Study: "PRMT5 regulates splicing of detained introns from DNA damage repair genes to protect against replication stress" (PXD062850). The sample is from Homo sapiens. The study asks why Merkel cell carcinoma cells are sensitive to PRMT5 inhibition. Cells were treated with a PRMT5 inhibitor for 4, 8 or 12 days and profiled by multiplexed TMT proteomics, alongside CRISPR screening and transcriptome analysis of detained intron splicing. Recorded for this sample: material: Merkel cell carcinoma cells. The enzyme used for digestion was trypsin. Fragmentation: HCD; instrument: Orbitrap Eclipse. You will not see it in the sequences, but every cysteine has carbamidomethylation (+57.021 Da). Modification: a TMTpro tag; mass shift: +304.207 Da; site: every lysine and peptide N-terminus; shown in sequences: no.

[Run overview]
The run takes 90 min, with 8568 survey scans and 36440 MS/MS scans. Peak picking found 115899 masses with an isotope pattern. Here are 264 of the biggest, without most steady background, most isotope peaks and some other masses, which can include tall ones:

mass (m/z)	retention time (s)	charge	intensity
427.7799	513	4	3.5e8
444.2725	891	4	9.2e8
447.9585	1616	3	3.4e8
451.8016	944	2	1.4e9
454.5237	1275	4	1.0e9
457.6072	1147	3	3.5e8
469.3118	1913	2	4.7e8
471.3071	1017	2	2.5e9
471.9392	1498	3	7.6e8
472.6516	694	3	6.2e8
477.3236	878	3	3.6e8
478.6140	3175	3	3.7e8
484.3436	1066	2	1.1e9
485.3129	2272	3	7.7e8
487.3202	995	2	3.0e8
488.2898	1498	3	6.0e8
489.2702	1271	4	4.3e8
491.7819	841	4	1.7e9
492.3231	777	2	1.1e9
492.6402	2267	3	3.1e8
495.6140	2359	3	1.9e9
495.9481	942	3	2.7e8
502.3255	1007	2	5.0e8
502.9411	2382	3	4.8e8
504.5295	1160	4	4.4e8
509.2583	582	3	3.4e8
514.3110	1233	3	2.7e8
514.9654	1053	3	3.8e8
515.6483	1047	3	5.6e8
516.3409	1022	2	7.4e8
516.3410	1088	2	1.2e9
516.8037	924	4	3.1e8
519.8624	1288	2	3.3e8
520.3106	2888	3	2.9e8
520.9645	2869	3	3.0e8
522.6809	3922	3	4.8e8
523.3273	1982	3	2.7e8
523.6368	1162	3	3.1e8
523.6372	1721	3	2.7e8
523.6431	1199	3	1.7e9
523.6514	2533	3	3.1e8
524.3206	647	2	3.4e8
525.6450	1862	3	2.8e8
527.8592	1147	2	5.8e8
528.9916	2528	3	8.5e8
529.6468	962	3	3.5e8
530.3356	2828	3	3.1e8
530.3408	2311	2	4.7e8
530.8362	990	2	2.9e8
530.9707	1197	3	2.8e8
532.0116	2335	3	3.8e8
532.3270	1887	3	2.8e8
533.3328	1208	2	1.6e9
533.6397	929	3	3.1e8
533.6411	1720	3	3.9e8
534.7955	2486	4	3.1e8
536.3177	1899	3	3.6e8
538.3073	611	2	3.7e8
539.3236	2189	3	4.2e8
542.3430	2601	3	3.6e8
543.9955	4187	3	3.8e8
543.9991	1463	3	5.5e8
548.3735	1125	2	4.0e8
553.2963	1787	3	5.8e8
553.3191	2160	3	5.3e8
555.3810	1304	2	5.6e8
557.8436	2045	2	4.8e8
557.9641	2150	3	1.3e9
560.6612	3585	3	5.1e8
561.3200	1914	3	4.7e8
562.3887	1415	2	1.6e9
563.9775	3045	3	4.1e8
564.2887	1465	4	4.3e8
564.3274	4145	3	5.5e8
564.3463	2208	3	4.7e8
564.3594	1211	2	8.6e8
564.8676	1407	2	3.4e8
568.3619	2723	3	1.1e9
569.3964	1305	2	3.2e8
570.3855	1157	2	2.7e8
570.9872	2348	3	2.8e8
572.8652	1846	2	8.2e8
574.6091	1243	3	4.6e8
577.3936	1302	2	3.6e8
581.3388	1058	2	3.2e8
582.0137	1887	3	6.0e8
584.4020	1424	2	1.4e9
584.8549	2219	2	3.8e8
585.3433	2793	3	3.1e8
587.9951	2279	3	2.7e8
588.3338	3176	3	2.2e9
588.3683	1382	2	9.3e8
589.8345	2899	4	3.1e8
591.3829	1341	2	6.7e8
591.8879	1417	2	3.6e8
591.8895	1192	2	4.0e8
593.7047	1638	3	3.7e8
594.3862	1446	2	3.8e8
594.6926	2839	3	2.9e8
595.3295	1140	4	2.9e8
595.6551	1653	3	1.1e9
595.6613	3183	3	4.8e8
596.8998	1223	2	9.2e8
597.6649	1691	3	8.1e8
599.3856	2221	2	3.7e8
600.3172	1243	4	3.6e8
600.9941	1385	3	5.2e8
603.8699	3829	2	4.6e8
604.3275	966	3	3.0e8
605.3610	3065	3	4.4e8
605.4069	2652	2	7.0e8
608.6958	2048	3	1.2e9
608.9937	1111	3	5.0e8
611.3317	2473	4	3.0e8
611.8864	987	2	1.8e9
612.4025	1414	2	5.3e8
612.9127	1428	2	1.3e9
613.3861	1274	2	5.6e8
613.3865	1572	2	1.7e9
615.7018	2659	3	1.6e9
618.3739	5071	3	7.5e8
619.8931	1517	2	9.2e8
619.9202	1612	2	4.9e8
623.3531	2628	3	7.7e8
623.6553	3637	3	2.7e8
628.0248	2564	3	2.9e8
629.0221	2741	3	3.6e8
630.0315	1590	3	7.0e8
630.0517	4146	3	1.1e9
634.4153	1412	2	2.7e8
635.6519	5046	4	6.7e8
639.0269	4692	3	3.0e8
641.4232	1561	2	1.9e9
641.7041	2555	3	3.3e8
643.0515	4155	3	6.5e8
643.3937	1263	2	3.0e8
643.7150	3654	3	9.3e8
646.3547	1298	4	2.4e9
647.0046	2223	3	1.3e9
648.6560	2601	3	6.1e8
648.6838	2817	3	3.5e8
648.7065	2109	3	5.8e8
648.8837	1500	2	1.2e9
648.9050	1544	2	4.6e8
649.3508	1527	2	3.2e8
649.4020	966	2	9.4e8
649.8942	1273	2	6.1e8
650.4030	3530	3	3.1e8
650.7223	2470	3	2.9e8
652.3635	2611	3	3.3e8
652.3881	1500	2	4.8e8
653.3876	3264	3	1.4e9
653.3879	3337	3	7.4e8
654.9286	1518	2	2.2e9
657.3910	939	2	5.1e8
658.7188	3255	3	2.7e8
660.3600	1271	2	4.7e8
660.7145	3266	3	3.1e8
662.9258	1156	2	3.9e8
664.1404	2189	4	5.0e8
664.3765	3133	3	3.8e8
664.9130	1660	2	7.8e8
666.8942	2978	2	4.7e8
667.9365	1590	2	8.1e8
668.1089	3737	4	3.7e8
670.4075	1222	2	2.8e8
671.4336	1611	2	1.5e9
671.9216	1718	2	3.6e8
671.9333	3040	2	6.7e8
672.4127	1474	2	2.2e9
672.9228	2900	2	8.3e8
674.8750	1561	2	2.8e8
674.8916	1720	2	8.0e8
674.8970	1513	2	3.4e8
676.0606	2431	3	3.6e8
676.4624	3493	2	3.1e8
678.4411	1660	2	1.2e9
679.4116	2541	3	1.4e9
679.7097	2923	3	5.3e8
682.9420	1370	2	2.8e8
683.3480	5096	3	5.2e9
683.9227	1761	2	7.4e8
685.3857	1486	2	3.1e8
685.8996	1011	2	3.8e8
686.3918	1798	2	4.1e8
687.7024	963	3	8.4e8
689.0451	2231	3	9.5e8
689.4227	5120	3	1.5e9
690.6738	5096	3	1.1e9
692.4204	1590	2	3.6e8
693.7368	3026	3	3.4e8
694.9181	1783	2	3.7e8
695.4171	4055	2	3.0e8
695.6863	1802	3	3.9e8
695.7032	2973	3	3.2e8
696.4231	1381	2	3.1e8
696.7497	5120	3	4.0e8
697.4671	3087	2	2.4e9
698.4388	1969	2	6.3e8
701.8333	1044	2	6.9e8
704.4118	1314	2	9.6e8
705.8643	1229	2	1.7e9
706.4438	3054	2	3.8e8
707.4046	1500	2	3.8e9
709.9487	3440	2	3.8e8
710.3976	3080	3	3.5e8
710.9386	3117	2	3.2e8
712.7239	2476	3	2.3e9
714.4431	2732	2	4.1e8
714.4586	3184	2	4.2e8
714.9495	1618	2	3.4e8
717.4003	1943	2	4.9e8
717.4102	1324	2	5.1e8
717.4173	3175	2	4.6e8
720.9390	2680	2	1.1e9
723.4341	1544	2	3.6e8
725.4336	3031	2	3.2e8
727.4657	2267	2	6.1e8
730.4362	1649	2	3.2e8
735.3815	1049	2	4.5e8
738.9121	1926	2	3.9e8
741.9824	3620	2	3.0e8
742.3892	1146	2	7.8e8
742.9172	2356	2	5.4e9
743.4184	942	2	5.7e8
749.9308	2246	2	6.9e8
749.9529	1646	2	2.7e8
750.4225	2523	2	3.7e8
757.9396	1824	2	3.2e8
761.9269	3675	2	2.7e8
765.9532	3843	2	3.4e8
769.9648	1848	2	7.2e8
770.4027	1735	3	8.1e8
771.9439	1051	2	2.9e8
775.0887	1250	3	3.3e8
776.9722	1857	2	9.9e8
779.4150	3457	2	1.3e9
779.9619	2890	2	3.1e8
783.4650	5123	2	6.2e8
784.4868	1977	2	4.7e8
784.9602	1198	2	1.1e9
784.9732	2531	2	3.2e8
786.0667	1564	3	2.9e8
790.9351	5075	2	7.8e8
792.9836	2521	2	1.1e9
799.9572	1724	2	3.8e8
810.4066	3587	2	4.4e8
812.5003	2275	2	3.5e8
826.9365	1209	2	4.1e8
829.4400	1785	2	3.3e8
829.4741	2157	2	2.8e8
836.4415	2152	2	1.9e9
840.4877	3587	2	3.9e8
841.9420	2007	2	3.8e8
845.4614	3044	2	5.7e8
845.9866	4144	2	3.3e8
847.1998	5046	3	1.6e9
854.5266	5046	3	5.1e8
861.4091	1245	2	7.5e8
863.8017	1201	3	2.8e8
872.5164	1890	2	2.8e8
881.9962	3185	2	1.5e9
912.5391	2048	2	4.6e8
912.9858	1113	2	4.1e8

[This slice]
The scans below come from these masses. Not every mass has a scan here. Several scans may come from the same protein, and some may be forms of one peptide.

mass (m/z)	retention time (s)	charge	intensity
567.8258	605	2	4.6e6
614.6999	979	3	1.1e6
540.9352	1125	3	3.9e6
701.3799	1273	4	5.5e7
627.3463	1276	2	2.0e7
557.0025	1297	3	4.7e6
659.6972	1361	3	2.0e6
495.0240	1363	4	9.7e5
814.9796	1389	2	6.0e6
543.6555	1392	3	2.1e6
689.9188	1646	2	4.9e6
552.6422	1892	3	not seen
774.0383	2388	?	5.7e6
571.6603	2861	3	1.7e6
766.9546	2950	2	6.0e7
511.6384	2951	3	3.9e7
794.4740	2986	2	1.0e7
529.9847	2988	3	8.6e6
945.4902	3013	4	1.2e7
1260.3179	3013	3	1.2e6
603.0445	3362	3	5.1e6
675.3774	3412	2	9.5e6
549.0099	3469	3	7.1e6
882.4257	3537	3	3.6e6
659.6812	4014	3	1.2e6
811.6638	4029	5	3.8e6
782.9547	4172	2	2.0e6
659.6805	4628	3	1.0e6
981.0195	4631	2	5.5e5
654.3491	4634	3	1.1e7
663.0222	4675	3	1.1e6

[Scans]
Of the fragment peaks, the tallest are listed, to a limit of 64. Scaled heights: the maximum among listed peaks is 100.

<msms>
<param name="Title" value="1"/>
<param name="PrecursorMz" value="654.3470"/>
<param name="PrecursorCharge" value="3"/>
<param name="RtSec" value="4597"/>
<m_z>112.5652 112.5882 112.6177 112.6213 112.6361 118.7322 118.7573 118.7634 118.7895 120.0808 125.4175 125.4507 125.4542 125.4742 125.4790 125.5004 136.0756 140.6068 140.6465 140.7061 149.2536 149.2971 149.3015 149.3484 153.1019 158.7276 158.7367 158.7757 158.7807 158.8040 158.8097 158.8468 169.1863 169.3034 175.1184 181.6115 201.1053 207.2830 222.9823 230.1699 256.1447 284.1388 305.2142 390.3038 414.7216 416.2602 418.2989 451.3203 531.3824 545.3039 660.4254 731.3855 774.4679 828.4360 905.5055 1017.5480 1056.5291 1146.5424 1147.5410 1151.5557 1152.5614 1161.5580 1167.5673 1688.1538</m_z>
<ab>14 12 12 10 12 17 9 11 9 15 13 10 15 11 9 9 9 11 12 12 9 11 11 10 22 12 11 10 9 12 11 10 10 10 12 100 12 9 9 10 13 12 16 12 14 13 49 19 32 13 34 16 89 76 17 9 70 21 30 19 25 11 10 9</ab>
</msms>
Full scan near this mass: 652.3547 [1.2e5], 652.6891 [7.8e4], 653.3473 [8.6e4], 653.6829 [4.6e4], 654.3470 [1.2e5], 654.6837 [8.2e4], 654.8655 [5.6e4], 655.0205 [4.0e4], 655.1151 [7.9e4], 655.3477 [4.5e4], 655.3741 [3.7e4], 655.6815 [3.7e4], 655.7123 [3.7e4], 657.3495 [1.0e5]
Peak labels: y(1) = 175.12 | intact tag = 305.21 | a(1) = 390.30 | y(6)^2+ = 414.72 | y(3) = 416.26 | b(1) = 418.30 | b(2) = 531.38 | y(4) = 545.30 | b(3) = 660.43 | y(5) = 731.39 | b(4) = 774.47 | y(6) = 828.44 | b(5) = 905.51 | y(8) = 1056.53
Plausible peptides:
  LLENMPMPWEQIR, high

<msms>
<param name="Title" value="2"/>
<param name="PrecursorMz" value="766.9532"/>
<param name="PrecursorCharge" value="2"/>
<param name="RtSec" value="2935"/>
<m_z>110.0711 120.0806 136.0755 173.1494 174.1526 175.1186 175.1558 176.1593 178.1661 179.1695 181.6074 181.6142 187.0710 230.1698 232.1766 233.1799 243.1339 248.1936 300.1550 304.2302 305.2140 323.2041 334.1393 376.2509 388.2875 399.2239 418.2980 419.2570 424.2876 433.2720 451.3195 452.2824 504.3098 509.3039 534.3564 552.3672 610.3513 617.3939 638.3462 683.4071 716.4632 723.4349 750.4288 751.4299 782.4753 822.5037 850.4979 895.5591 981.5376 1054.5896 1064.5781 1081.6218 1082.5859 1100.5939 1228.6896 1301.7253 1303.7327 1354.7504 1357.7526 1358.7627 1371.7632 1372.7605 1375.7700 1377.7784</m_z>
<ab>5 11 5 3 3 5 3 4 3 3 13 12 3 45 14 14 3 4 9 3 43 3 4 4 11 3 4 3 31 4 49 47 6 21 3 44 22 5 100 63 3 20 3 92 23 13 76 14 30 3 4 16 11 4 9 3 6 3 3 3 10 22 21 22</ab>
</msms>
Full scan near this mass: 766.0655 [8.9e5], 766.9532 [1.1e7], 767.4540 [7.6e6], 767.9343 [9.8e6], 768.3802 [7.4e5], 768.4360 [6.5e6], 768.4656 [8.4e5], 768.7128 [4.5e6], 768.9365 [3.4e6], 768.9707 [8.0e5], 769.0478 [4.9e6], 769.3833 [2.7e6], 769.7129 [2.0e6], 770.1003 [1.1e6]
Peak labels: immonium F = 120.08 | GE internal = 187.07 | EL internal = 243.13 | GEL internal = 300.16 | intact tag = 305.21 | GELV internal = 399.22 | a(1) = 424.29 | y(1) = 451.32 | b(1) = 452.28 | b(2) = 509.30 | y(2)-H2O = 534.36 | y(2) = 552.37 | a(3) = 610.35 | b(3) = 638.35 | y(3) = 683.41 | a(4) = 723.43 | b(4) = 751.43 | y(4) = 782.48 | a(5) = 822.50 | b(5) = 850.50 | y(5) = 895.56 | b(6) = 981.54 | a(7) = 1054.59 | b(7)-H2O = 1064.58 | y(7) = 1081.62 | b(7) = 1082.59
Plausible peptides:
  FGELVMTK, high

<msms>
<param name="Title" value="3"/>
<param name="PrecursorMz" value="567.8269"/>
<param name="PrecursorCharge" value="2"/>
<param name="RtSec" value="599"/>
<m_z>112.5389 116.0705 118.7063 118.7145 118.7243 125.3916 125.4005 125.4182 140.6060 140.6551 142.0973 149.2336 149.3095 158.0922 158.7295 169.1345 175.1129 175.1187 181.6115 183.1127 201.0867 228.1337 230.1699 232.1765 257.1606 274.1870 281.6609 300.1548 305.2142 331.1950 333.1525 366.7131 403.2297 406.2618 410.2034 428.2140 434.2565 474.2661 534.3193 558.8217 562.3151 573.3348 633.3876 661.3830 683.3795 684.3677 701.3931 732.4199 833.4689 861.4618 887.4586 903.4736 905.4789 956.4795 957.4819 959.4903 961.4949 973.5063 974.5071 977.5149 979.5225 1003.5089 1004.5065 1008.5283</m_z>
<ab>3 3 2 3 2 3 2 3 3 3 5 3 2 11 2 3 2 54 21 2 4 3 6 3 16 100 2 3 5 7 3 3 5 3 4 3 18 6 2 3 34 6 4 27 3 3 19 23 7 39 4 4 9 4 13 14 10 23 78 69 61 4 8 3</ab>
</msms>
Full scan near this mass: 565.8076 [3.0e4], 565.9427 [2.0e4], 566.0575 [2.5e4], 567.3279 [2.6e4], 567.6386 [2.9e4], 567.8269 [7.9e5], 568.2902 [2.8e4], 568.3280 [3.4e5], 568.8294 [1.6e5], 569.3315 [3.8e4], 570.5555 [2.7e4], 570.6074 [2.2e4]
Peak labels: y(1)-NH3 = 158.09 | y(1) = 175.12 | AE internal = 201.09 | QV internal = 228.13 | y(2)-NH3 = 257.16 | y(2) = 274.19 | VAE internal = 300.15 | intact tag = 305.21 | y(3) = 403.23 | a(1) = 406.26 | QVAE internal = 428.21 | b(1) = 434.26 | y(4) = 474.27 | a(2) = 534.32 | precursor-H2O^2+ = 558.82 | b(2) = 562.32 | y(5) = 573.33 | a(3) = 633.39 | b(3) = 661.38 | y(6)-H2O = 683.38 | y(6)-NH3 = 684.37 | y(6) = 701.39 | b(4) = 732.42 | a(5) = 833.47 | b(5) = 861.46
Plausible peptides:
  EQVAEVR, high

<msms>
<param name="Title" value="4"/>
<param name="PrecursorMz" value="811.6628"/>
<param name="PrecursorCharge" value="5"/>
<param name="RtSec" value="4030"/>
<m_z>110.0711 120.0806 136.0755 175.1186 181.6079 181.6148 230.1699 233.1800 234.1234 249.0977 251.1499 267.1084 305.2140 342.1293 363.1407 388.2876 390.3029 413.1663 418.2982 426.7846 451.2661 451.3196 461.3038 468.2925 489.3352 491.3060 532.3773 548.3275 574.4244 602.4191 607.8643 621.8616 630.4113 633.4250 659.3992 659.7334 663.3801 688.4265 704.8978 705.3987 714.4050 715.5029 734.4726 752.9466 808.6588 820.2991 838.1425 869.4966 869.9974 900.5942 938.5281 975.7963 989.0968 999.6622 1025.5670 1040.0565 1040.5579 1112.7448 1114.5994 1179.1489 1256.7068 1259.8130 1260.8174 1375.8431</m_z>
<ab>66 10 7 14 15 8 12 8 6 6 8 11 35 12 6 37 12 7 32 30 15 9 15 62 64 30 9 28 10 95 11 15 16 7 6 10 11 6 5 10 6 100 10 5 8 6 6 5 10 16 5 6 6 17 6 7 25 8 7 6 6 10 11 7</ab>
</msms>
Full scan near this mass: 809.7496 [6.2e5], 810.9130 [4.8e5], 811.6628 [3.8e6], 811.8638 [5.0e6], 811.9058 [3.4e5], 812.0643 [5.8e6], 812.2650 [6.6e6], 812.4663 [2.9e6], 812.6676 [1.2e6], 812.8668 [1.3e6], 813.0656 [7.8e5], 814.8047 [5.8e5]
Peak labels: immonium H = 110.07 | immonium F = 120.08 | immonium Y = 136.08 | y(1) = 175.12 | HE-H2O internal = 249.10 | LH internal = 251.15 | HE internal = 267.11 | intact tag = 305.21 | PED internal = 342.13 | a(1) = 390.30 | PEDA internal = 413.17 | b(1) = 418.30 | b(5)^2+ = 426.78 | y(4)-NH3 = 451.27 | y(4) = 468.29 | b(2) = 489.34 | b(6)^2+ = 491.31 | VK internal = 532.38 | b(7)^2+ = 548.33 | a(3) = 574.42 | b(3) = 602.42 | b(8)^2+ = 621.86 | y(8)^2+ = 630.41 | TVK internal = 633.43 | b(12)^3+ = 659.40 | b(12)^3+ isotope = 659.73 | b(9)-H2O^2+ = 663.38 | b(4) = 715.50 | TTVK internal = 734.47 | y(12)^2+ = 869.50 | y(12)^2+ isotope = 870.00 | y(5) = 900.59 | y(6) = 999.66 | y(15)^2+ = 1040.06 | y(7) = 1112.74 | y(8) = 1259.81 | y(8) isotope = 1260.82
Plausible peptides:
  IAILHENFTTVKPEDAYEDFIVKPPVR, high

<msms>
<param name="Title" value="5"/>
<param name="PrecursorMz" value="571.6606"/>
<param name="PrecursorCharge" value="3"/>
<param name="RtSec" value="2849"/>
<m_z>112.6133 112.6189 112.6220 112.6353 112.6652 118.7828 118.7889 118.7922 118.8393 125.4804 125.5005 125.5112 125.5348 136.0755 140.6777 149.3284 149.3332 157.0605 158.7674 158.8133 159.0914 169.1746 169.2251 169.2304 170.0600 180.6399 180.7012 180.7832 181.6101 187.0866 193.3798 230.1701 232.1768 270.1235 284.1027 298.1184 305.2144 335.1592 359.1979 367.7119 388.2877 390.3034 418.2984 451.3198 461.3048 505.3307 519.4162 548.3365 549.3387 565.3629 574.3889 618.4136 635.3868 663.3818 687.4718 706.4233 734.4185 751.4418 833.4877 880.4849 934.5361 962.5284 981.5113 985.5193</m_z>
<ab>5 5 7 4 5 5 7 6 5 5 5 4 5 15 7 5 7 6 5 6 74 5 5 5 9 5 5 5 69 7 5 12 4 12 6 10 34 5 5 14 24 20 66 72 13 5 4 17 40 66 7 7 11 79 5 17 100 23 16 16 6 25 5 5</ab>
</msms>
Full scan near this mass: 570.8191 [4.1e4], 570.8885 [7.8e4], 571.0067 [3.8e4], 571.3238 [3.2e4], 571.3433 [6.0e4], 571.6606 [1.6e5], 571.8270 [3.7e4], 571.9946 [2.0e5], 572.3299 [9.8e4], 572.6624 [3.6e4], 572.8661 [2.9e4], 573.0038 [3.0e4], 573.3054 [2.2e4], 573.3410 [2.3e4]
Peak labels: immonium W = 159.09 | intact tag = 305.21 | y(3)-NH3^2+ = 367.71 | a(1) = 390.30 | b(1) = 418.30 | y(1) = 451.32 | y(2)-NH3 = 548.34 | b(2) = 549.34 | y(2) = 565.36 | a(3) = 635.39 | b(3) = 663.38 | a(4) = 706.42 | b(4) = 734.42 | y(3) = 751.44 | b(5) = 833.49 | y(4) = 880.48 | a(6) = 934.54 | b(6) = 962.53
Plausible peptides:
  IMNAVEWNK, high

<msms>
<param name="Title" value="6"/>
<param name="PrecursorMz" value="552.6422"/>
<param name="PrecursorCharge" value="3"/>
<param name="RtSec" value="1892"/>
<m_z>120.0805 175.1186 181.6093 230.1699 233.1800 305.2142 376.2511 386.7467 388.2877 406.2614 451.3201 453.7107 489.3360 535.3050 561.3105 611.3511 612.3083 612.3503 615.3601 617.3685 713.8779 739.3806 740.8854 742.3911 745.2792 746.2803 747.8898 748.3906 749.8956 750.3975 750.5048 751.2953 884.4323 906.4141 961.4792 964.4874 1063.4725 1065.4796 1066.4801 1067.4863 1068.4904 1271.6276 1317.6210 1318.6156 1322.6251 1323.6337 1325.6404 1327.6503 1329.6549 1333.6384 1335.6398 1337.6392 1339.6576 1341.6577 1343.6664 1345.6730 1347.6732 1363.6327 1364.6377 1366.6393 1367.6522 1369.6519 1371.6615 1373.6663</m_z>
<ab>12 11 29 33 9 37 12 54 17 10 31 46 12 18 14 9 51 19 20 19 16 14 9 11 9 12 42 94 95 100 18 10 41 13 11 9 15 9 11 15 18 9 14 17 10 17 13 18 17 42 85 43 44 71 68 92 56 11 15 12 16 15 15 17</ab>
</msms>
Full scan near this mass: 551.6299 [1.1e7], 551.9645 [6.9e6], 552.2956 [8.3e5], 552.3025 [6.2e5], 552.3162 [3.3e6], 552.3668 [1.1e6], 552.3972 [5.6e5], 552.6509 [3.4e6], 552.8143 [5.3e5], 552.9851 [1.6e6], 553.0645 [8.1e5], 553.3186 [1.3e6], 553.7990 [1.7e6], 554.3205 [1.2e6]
Peak labels: immonium F = 120.08 | intact tag = 305.21 | b(1) = 406.26 | y(1) = 451.32 | b(2) = 535.31 | y(7)^2+ = 561.31 | y(4) = 750.50 | b(5) = 906.41
Plausible peptides:
  TESFDVVTK and a sodium ion in place of a proton (+21.982 Da), position not fixed by the fragments, very low

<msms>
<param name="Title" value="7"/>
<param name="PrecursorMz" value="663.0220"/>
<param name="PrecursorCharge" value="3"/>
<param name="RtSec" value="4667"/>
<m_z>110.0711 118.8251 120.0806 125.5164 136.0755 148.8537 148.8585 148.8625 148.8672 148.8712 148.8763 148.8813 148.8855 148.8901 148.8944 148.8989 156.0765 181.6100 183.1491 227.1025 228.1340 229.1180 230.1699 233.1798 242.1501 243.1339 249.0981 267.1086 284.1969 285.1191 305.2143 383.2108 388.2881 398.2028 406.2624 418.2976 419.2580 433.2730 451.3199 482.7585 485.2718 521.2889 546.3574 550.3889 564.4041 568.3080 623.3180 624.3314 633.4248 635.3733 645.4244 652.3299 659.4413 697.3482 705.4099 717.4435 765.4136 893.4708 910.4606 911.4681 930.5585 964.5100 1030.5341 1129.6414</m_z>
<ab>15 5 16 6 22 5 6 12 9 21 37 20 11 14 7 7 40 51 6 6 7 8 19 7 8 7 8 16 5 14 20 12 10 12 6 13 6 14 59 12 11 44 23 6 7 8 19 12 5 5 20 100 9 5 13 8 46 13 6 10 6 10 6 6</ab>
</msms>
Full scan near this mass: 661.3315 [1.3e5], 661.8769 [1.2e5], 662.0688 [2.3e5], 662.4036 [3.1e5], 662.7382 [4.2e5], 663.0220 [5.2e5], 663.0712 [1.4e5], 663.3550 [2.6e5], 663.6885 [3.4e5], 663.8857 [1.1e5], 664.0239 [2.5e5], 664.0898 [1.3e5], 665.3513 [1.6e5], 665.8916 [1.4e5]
Peak labels: immonium H = 110.07 | y(1) = 156.08 | LGG internal = 228.13 | ALG internal = 242.15 | y(2)-H2O = 267.11 | GIL internal = 284.20 | y(2) = 285.12 | intact tag = 305.21 | y(3) = 398.20 | b(1) = 406.26 | b(2) = 521.29 | y(5) = 568.31 | a(3) = 624.33 | b(3) = 652.33 | y(6) = 697.35 | b(4) = 765.41 | b(5) = 893.47 | y(9) = 910.46 | b(6) = 964.51
Plausible peptides:
  TDMIQALGGVEGILEH, high

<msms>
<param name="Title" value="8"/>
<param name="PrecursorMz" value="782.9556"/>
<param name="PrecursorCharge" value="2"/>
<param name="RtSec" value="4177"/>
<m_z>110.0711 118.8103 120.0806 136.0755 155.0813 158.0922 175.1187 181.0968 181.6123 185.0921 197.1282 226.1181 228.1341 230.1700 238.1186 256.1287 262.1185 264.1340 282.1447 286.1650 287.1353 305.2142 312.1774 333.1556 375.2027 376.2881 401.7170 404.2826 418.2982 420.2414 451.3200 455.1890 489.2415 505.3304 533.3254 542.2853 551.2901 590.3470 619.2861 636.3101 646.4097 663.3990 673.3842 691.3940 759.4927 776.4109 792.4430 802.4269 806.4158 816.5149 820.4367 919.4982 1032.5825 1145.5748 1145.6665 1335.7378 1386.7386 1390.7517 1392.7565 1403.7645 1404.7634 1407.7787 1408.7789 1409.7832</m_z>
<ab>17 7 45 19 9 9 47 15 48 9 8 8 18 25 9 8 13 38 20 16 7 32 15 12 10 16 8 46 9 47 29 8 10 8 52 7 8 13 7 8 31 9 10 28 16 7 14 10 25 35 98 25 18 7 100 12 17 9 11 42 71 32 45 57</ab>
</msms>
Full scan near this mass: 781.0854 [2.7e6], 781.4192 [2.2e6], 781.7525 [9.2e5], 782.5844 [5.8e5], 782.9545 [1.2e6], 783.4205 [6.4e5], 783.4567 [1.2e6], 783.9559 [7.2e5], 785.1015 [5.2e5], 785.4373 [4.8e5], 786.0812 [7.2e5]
Peak labels: immonium F = 120.08 | y(1)-NH3 = 158.09 | y(1) = 175.12 | y(2)-NH3 = 287.14 | intact tag = 305.21 | FGQ internal = 333.16 | y(6)^2+ = 375.20 | b(1) = 420.24 | y(4) = 489.24 | a(2) = 505.33 | b(2) = 533.33 | y(5)-NH3 = 619.29 | y(5) = 636.31 | b(3) = 646.41 | b(4) = 759.49 | y(7) = 806.42 | b(5) = 816.51 | y(8) = 919.50 | y(9) = 1032.58 | y(10) = 1145.67
Plausible peptides:
  DLLIGIFGQER, high

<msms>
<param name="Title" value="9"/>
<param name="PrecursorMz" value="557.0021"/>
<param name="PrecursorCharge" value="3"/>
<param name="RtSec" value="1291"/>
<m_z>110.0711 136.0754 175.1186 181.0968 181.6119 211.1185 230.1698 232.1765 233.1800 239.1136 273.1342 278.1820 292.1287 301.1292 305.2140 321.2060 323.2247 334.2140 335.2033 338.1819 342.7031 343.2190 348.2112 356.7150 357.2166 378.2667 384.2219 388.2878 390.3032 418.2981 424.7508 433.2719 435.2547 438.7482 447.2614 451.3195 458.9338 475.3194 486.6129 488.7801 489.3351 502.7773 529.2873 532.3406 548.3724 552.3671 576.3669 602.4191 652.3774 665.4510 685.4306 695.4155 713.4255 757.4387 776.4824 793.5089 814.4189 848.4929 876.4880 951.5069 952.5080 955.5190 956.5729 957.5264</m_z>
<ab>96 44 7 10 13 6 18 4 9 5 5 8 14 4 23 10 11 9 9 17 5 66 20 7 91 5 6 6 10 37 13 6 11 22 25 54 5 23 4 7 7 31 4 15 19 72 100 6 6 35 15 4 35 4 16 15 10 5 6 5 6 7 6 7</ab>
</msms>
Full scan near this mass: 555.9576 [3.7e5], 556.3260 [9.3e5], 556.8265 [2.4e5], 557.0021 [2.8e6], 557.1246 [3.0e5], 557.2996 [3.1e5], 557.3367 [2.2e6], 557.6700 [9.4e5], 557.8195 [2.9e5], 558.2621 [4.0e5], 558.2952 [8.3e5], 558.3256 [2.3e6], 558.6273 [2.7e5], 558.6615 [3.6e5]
Peak labels: immonium H = 110.07 | immonium Y = 136.08 | TH-CO internal = 211.12 | TH internal = 239.11 | HY-CO internal = 273.13 | YQ internal = 292.13 | HY internal = 301.13 | intact tag = 305.21 | b(4)-H2O^2+ = 348.21 | b(4)^2+ = 357.22 | a(1) = 390.30 | b(1) = 418.30 | b(5)^2+ = 438.75 | y(1) = 451.32 | b(2) = 475.32 | b(6)^2+ = 502.78 | a(3) = 548.37 | y(2) = 552.37 | b(3) = 576.37 | y(3) = 665.45 | a(4) = 685.43 | b(4)-H2O = 695.42 | b(4) = 713.43 | y(4)-NH3 = 776.48 | y(4) = 793.51 | a(5) = 848.49 | b(5) = 876.49 | y(5) = 956.57
Plausible peptides:
  LGTHYQITK, high

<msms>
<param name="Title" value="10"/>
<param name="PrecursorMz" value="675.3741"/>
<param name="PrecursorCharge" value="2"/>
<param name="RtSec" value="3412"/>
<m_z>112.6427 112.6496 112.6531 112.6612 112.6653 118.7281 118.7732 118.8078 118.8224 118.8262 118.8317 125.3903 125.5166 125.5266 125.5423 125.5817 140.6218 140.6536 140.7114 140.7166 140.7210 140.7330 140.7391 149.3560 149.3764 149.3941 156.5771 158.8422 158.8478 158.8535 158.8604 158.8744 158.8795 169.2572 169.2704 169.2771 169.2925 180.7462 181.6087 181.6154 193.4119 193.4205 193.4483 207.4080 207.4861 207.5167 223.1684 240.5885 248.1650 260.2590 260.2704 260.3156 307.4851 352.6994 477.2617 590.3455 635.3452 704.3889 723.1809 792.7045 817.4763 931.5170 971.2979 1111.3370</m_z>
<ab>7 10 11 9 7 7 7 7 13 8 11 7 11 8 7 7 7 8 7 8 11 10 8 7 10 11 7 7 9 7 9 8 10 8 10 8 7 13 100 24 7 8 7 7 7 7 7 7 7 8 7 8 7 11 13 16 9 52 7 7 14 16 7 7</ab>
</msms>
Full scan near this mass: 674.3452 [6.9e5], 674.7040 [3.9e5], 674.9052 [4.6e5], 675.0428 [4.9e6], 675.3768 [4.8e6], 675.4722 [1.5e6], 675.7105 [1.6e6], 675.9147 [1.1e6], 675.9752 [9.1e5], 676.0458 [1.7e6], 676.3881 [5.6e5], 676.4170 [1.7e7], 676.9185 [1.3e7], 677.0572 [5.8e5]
Peak labels: b(2) = 477.26 | b(3) = 590.35 | b(4) = 704.39 | b(5) = 817.48 | b(6) = 931.52
Plausible peptides:
  GDLNLNVVAM, high

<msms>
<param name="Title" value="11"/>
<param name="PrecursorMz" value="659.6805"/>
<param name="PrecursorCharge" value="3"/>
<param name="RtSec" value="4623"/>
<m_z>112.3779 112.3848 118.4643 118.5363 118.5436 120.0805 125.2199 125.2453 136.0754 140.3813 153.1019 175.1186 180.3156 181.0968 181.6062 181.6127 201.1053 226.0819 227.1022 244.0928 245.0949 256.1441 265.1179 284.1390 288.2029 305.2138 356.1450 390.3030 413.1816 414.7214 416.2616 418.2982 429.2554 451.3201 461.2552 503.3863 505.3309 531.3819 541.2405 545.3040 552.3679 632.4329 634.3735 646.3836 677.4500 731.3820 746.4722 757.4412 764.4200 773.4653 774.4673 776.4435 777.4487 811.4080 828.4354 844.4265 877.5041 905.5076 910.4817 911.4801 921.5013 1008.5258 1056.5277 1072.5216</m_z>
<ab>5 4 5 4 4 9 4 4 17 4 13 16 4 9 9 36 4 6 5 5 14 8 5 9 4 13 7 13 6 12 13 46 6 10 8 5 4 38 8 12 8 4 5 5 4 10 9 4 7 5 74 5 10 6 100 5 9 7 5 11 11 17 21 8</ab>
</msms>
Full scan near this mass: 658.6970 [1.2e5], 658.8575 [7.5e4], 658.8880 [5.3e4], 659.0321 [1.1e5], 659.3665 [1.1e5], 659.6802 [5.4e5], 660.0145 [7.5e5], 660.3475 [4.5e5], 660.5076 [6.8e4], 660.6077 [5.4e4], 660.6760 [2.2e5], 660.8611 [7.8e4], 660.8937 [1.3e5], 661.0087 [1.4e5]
Compared with scan 1, this peptide measures about 16.00 Da heavier. Recurring here: scan 1's b(4), y(1), y(3), y(4), y(5), y(6), y(6)^2+ and y(8). Moved by the same mass: scan 1's b(5) to 921.50.
Peak labels: y(1) = 175.12 | EN-H2O internal = 226.08 | EN internal = 244.09 | M[+15.9949]P internal = 245.09 | PW-CO internal = 256.14 | PW internal = 284.14 | y(2) = 288.20 | intact tag = 305.21 | a(1) = 390.30 | PWE internal = 413.18 | y(6)^2+ = 414.72 | y(3) = 416.26 | b(1) = 418.30 | a(2) = 503.39 | b(2) = 531.38 | PWEQ internal = 541.24 | y(4) = 545.30 | a(3) = 632.43 | y(5) = 731.38 | a(4) = 746.47 | b(4)-NH3 = 757.44 | b(4) = 774.47 | y(6)-NH3 = 811.41 | y(6) = 828.44 | b(5) = 921.50 | y(8) = 1056.53
Plausible peptides:
  LLENM[+15.9949]PMPWEQIR, fairly high

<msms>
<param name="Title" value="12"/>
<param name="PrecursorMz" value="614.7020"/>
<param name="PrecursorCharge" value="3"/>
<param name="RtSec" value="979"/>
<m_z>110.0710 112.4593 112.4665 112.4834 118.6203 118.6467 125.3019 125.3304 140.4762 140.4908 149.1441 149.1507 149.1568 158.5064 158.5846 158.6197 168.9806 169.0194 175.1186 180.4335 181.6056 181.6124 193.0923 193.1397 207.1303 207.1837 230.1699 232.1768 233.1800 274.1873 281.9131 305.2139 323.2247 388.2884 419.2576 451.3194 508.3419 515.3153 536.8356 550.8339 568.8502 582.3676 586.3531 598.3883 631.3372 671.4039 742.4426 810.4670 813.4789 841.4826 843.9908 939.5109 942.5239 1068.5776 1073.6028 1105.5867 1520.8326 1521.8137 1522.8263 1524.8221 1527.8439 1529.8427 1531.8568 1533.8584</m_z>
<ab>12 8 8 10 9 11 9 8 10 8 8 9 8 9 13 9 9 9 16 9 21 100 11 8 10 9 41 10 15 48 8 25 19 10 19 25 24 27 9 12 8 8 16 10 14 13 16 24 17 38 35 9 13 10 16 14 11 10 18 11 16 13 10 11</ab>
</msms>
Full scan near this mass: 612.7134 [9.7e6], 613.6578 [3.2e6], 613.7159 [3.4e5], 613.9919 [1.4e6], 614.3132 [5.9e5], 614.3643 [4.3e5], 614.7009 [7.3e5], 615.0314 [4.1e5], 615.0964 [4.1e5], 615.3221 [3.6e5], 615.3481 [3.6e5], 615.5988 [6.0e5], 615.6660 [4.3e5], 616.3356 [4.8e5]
Peak labels: intact tag = 305.21 | y(1) = 451.32 | y(2) = 508.34 | b(3)^2+ = 515.32 | b(4)^2+ = 550.83 | b(5)^2+ = 586.35 | y(3) = 671.40 | y(4) = 742.44 | y(5) = 813.48 | y(6) = 942.52 | y(7) = 1105.59
Plausible peptides:
  KYEAAYGK, high

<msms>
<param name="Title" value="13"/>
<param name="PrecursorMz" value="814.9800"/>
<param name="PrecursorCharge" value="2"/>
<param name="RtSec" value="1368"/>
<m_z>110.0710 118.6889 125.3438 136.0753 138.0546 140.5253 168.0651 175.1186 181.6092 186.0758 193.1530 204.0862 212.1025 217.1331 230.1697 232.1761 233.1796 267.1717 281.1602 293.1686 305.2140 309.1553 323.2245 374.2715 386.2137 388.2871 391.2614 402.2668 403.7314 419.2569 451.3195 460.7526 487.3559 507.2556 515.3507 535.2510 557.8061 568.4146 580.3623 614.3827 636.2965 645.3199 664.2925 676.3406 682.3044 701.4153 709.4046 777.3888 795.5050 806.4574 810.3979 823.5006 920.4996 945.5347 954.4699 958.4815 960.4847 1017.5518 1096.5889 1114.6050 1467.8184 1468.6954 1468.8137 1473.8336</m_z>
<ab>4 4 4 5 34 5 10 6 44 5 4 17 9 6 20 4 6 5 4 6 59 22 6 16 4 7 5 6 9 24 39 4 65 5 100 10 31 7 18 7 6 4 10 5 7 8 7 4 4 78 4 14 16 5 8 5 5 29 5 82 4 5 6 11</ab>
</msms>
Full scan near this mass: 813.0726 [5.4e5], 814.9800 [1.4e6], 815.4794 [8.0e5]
Peak labels: PN internal = 212.10 | intact tag = 305.21 | PPN internal = 309.16 | a(1) = 374.27 | b(1) = 402.27 | y(4)^2+ = 403.73 | y(1) = 451.32 | y(5)^2+ = 460.75 | a(2) = 487.36 | b(2) = 515.35 | PPNPE internal = 535.25 | y(7)^2+ = 557.81 | y(2) = 580.36 | PPNPEE internal = 664.29 | y(3) = 709.40 | a(5) = 795.51 | y(4) = 806.46 | b(5) = 823.50 | y(5) = 920.50 | y(6) = 1017.55 | y(7)-H2O = 1096.59 | y(7) = 1114.61
Plausible peptides:
  PLPPNPEEK, high

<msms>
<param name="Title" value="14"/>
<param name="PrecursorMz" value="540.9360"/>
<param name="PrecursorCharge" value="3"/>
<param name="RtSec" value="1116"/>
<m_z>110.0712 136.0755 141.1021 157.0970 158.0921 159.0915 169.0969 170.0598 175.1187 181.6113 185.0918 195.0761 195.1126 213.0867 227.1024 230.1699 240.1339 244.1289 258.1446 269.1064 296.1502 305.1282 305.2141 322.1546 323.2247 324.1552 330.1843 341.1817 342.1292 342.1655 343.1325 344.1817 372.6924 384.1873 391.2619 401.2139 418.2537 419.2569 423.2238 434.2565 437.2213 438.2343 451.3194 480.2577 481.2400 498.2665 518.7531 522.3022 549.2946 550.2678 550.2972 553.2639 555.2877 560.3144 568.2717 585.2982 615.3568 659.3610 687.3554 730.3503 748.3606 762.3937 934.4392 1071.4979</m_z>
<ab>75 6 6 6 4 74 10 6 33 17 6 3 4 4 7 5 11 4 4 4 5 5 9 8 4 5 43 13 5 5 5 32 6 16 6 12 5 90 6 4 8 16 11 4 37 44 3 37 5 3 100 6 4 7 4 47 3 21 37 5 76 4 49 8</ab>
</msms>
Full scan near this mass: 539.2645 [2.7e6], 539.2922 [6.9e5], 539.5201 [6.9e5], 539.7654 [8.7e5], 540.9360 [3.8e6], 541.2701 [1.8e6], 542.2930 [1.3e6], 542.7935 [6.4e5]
Peak labels: immonium H = 110.07 | immonium Y = 136.08 | SP-CO internal = 157.10 | y(1)-NH3 = 158.09 | immonium W = 159.09 | y(1) = 175.12 | SP internal = 185.09 | PP internal = 195.11 | PE internal = 227.10 | MH internal = 269.11 | intact tag = 305.21 | PPE internal = 324.16 | b(3)^2+ = 344.18 | y(3)-NH3 = 384.19 | a(1) = 391.26 | y(3) = 401.21 | b(1) = 419.26 | b(4)^2+ = 437.22 | y(4)-H2O = 480.26 | y(4)-NH3 = 481.24 | y(4) = 498.27 | b(5)^2+ = 518.75 | a(2) = 522.30 | b(2) = 550.30 | b(6)-H2O^2+ = 553.26 | y(5)-NH3 = 568.27 | y(5) = 585.30 | a(3) = 659.36 | b(3) = 687.36 | y(6)-H2O = 730.35 | y(6) = 748.36 | y(7) = 934.44 | y(8) = 1071.50
Plausible peptides:
  NMHWYSPPER, high

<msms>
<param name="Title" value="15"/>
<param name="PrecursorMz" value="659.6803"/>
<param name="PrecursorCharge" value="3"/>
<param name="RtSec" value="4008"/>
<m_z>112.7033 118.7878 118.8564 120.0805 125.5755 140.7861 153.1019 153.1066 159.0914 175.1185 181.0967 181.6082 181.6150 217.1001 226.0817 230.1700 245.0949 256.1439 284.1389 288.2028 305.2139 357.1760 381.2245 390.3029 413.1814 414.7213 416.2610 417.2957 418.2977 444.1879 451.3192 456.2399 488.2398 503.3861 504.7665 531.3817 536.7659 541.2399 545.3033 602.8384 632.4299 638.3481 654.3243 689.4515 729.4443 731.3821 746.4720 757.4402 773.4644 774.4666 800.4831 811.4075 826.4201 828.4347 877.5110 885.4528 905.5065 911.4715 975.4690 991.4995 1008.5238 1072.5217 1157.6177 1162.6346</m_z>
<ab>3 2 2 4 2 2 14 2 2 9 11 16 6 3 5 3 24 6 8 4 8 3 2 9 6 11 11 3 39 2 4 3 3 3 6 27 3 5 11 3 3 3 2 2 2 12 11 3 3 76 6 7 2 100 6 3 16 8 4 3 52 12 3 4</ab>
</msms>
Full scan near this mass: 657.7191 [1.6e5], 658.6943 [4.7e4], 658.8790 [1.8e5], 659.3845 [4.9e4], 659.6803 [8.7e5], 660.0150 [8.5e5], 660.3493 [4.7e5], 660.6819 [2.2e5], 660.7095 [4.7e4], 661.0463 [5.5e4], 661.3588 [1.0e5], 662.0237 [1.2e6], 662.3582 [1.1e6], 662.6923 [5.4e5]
The same precursor as scan 11, but 10 min earlier. A modification may sit on another residue here, which would move the fragments between the two sites. Recurring here: scan 11's b(4), y(1), y(2), y(3), y(4), y(5), y(6) and y(6)^2+.
Peak labels: immonium W = 159.09 | y(1) = 175.12 | PM[+15.9949]-CO internal = 217.10 | PM[+15.9949] internal = 245.09 | PW-CO internal = 256.14 | PW internal = 284.14 | y(2) = 288.20 | intact tag = 305.21 | LEN internal = 357.18 | a(1) = 390.30 | PWE internal = 413.18 | y(6)^2+ = 414.72 | y(3) = 416.26 | b(1) = 418.30 | WEQ internal = 444.19 | y(7)-CH4SO^2+ = 456.24 | y(7)^2+ = 488.24 | a(2) = 503.39 | y(8)-CH4SO^2+ = 504.77 | b(2) = 531.38 | y(8)^2+ = 536.77 | PWEQ internal = 541.24 | y(4) = 545.30 | a(3) = 632.43 | precursor-CH4SO^3+ = 638.35 | PWEQI internal = 654.32 | y(5) = 731.38 | a(4) = 746.47 | b(4)-NH3 = 757.44 | b(4) = 774.47 | y(6)-NH3 = 811.41 | y(6) = 828.43 | a(5) = 877.51 | b(5) = 905.51 | y(7)-CH4SO = 911.47 | y(7) = 975.47 | y(8)-CH4SO = 1008.52 | y(8) = 1072.52
Plausible peptides:
  LLENMPM[+15.9949]PWEQIR, high

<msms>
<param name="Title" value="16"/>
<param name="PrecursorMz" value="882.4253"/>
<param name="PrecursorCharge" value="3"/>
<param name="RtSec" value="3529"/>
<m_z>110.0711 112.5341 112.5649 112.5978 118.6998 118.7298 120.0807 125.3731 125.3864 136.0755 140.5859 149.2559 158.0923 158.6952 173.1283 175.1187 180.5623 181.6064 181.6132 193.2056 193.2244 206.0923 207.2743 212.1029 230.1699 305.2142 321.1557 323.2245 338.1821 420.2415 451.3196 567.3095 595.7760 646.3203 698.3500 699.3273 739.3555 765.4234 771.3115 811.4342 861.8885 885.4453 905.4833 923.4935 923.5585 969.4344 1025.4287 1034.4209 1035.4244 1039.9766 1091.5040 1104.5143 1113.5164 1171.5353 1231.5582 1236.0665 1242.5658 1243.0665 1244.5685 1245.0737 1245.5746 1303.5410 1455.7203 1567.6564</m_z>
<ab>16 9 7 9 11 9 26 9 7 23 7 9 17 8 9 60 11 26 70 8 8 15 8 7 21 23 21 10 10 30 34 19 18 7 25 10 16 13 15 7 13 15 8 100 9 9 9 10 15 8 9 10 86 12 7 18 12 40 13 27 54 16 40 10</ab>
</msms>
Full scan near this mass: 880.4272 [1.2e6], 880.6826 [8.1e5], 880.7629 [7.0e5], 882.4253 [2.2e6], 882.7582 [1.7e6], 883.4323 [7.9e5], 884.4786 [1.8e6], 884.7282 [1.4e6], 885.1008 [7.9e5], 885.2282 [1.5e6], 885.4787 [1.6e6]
Peak labels: no ion series assigned
Plausible peptides: unassigned

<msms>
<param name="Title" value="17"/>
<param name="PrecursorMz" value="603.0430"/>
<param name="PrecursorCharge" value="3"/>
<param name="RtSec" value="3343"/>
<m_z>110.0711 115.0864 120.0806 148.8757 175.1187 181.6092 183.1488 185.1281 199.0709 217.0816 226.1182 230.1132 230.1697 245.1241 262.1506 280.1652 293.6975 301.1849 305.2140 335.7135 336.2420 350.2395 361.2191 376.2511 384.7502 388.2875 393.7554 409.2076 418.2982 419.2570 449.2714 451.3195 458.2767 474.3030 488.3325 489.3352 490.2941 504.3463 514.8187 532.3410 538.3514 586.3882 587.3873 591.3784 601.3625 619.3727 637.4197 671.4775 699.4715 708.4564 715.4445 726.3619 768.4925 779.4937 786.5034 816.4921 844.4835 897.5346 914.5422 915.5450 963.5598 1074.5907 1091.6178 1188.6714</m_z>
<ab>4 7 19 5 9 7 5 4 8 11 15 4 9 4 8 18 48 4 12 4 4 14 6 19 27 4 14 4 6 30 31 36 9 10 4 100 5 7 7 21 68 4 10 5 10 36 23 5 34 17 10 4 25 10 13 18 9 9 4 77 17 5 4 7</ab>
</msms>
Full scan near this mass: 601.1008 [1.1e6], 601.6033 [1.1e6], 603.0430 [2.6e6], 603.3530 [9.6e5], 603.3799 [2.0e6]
Peak labels: IA internal = 185.13 | SE-H2O internal = 199.07 | SE internal = 217.08 | intact tag = 305.21 | b(1) = 376.25 | y(1) = 451.32 | b(2) = 489.34 | y(2) = 538.35 | b(3) = 586.39 | y(3) = 637.42 | a(4) = 671.48 | b(4) = 699.47 | y(4) = 708.46 | b(5)-H2O = 768.49 | y(5) = 779.49 | b(5) = 786.50 | b(6)-H2O = 897.53 | b(6) = 915.55 | y(8)-NH3 = 1091.62
Plausible peptides:
  ALPISEIAAVSK, high

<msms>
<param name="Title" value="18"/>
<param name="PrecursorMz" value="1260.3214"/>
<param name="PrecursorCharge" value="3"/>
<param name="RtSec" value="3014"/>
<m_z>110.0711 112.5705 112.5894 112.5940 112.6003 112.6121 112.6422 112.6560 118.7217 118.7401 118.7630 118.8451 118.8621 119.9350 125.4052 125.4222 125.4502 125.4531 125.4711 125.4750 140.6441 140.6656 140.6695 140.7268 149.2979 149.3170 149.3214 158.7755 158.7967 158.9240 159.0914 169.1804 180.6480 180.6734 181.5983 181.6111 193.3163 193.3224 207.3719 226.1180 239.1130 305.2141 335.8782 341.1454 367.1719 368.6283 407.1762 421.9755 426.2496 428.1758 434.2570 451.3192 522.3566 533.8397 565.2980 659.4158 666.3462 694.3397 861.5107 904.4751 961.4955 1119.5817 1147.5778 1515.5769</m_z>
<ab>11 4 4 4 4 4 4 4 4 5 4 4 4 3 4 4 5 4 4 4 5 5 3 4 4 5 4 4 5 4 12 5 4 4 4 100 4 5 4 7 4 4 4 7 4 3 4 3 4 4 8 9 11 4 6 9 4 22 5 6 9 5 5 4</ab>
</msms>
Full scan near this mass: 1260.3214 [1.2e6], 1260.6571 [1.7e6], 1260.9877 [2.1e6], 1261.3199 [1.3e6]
Peak labels: immonium H = 110.07 | immonium W = 159.09 | intact tag = 305.21 | PNE internal = 341.15 | HTQ internal = 367.17 | PNES internal = 428.18 | b(1) = 434.26 | y(1) = 451.32 | y(2) = 522.36 | b(2) = 565.30 | y(3) = 659.42 | a(3) = 666.35 | b(3) = 694.34 | y(5) = 861.51 | b(5) = 904.48 | b(6) = 961.50 | a(7) = 1119.58 | b(7) = 1147.58
Plausible peptides:
  EMEPLGWIHTQPNESPQLSPQDVTTHAK, fairly high

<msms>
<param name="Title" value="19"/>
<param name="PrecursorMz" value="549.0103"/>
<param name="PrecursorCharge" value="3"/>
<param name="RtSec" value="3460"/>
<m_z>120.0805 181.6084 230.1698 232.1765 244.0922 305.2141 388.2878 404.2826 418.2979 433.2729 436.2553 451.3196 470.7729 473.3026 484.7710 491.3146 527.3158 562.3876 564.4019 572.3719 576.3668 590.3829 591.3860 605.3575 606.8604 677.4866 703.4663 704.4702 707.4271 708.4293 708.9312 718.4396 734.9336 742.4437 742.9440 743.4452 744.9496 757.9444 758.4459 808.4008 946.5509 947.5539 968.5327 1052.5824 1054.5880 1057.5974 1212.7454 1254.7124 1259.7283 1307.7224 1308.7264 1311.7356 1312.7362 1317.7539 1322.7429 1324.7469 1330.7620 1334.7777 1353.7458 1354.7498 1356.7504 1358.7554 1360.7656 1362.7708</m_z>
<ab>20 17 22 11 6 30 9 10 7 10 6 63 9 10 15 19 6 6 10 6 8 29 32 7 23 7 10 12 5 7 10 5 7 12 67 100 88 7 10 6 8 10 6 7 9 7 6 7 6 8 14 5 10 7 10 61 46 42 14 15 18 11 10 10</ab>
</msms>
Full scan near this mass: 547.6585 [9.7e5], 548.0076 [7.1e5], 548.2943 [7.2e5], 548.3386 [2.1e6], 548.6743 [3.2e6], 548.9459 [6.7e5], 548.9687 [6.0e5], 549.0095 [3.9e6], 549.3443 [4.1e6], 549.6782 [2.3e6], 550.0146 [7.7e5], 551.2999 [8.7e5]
Peak labels: intact tag = 305.21 | b(1) = 433.27 | y(1) = 451.32 | y(2) = 564.40 | b(3) = 605.36 | y(3) = 677.49 | b(4) = 718.44 | b(6) = 968.53 | y(8) = 1212.75
Plausible peptides:
  QTALVELLK plus a sodium ion in place of a proton (+21.982 Da), site not determined, low

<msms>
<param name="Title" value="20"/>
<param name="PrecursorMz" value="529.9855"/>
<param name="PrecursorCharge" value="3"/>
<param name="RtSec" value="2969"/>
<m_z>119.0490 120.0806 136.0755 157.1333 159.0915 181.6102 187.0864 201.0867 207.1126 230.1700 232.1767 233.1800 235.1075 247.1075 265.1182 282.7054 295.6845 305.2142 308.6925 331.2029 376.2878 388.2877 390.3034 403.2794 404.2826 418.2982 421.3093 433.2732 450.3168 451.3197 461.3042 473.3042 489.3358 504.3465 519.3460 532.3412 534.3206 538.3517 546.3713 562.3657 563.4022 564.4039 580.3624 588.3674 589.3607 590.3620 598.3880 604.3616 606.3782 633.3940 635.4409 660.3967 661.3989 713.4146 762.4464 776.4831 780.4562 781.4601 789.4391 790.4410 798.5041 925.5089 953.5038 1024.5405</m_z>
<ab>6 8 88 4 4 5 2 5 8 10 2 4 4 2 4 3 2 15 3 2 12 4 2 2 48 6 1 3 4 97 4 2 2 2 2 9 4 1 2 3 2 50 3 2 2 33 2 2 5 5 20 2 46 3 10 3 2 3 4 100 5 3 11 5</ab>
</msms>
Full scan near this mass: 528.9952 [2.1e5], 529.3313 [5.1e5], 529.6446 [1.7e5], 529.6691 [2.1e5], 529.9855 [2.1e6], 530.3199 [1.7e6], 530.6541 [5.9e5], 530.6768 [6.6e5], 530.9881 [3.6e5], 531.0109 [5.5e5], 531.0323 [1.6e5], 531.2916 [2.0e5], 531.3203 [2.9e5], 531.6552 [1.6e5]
Peak labels: immonium Y = 136.08 | immonium W = 159.09 | AE internal = 201.09 | YA-CO internal = 207.11 | YA internal = 235.11 | y(2)^2+ = 282.71 | intact tag = 305.21 | a(1) = 376.29 | b(1) = 404.28 | y(1) = 451.32 | a(2) = 562.37 | y(2) = 564.40 | b(2) = 590.36 | y(3) = 635.44 | b(3) = 661.40 | a(4) = 762.45 | b(4) = 790.44 | y(4) = 798.50 | a(5) = 925.51 | b(5) = 953.50 | b(6) = 1024.54
Plausible peptides:
  VWAEYALK, high

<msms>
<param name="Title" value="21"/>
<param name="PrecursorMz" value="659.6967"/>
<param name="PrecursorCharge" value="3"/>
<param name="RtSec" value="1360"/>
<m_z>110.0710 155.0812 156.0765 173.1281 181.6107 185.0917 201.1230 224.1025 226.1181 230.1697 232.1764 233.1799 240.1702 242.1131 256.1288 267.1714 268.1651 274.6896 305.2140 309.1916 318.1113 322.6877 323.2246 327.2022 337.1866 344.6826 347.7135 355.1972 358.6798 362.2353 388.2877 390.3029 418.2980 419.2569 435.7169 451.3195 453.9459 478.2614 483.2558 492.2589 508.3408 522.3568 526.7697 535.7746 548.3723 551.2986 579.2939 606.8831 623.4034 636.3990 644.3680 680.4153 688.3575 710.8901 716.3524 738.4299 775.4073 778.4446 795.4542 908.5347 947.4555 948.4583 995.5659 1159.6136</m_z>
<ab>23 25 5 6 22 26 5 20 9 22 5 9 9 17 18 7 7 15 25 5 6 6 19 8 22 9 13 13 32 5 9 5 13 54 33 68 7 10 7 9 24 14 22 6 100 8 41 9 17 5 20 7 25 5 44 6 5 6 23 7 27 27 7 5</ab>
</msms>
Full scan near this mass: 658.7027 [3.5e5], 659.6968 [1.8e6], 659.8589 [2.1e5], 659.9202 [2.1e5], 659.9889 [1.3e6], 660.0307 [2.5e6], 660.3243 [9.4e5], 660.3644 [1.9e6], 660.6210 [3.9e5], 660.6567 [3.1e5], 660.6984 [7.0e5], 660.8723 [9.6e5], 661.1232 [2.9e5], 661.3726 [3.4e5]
Peak labels: PGS-H2O internal = 224.10 | PGS internal = 242.11 | y(2)^2+ = 274.69 | intact tag = 305.21 | PGSL internal = 355.20 | b(1) = 419.26 | y(1) = 451.32 | PGSLQ internal = 483.26 | y(2) = 548.37 | b(3) = 644.37 | b(4) = 775.41 | b(6) = 947.46 | b(6) isotope = 948.46
Plausible peptides:
  NPQMGDPGSLQPK, high

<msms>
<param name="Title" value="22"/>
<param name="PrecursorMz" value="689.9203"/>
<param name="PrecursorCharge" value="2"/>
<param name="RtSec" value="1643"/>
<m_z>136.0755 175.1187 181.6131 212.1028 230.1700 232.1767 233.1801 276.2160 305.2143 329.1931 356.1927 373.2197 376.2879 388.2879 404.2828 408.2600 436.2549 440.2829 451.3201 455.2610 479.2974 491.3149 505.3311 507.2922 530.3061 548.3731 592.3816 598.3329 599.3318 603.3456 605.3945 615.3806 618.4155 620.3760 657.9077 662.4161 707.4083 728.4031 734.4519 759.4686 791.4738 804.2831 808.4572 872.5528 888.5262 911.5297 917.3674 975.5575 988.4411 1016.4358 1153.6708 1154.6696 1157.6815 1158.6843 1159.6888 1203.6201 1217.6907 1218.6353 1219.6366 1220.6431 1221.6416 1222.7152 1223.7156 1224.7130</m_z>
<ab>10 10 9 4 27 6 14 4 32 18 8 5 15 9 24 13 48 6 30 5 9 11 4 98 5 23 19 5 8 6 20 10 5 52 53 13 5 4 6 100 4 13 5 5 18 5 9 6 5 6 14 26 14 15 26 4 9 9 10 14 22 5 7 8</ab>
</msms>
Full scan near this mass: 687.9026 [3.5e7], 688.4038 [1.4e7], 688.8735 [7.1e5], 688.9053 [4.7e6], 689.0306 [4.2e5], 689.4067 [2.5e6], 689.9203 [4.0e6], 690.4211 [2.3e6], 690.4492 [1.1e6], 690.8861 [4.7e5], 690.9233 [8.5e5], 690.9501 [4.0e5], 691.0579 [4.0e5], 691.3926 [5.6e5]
Peak labels: PGG internal = 212.10 | intact tag = 305.21 | a(1) = 408.26 | b(1) = 436.25 | y(1) = 451.32 | a(2) = 479.30 | b(2) = 507.29 | y(2) = 548.37 | a(3) = 592.38 | y(3) = 605.39 | b(3) = 620.38 | y(4) = 662.42 | y(5) = 759.47 | y(6) = 872.55
Plausible peptides:
  MAIPGGPK, high

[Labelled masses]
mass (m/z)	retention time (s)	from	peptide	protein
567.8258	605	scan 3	EQVAEVR	APOE
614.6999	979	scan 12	KYEAAYGK	HADHA
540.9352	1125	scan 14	NMHWYSPPER	CLDND1
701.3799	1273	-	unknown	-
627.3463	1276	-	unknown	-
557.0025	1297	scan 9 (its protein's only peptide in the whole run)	LGTHYQITK	POGLUT1 (rests on one peptide)
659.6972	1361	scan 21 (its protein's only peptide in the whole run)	NPQMGDPGSLQPK	FNBP1L (rests on one peptide)
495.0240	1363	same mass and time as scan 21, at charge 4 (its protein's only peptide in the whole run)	NPQMGDPGSLQPK	FNBP1L (rests on one peptide)
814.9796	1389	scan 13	PLPPNPEEK	PAK1
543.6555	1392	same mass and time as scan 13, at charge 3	PLPPNPEEK	PAK1
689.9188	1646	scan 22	MAIPGGPK	PRPF8
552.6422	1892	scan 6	TESFDVVTK with a sodium ion in place of a proton (+21.982 Da); the site is not settled (only a guess)	CLDND1, if the peptide is right
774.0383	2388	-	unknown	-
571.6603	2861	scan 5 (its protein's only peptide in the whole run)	IMNAVEWNK	BZW2 (rests on one peptide)
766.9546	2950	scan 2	FGELVMTK	HADHA
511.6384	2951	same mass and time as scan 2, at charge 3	FGELVMTK	HADHA
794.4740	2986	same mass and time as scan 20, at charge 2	VWAEYALK	PRPF8
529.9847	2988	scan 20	VWAEYALK	PRPF8
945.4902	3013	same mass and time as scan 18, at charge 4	EMEPLGWIHTQPNESPQLSPQDVTTHAK	PRPF8
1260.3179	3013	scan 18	EMEPLGWIHTQPNESPQLSPQDVTTHAK	PRPF8
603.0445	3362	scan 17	ALPISEIAAVSK	HADHA
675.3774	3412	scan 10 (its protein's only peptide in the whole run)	GDLNLNVVAM	MIOS (rests on one peptide)
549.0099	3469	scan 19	QTALVELLK plus a sodium ion in place of a proton (+21.982 Da), site not determined (only a guess)	ALB of Bos taurus, a contaminant, if the peptide is right
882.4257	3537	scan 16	unknown	-
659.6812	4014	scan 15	LLENMPM[+15.9949]PWEQIR	PRPF8
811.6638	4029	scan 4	IAILHENFTTVKPEDAYEDFIVKPPVR	DYNC1LI2
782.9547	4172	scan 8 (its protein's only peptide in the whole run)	DLLIGIFGQER	SYNE3 (rests on one peptide)
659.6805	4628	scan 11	LLENM[+15.9949]PMPWEQIR	PRPF8
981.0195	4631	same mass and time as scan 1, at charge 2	LLENMPMPWEQIR	PRPF8
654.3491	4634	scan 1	LLENMPMPWEQIR	PRPF8
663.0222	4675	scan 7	TDMIQALGGVEGILEH	PRPF8

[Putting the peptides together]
- Scans 1, 7, 11, 15, 18, 20 and 22: 5 peptides of Pre-mRNA-processing-splicing factor 8 (PRPF8, Q6P2Q9). These scans cover residues 102-114, 271-278, 1385-1392, 1472-1487 and 2171-2198 of its 2335 residues.
- Scans 2, 12 and 17: 3 peptides of Trifunctional enzyme subunit alpha, mitochondrial (HADHA, P40939). These scans cover residues 327-334, 478-489 and 735-742 of its 763 residues.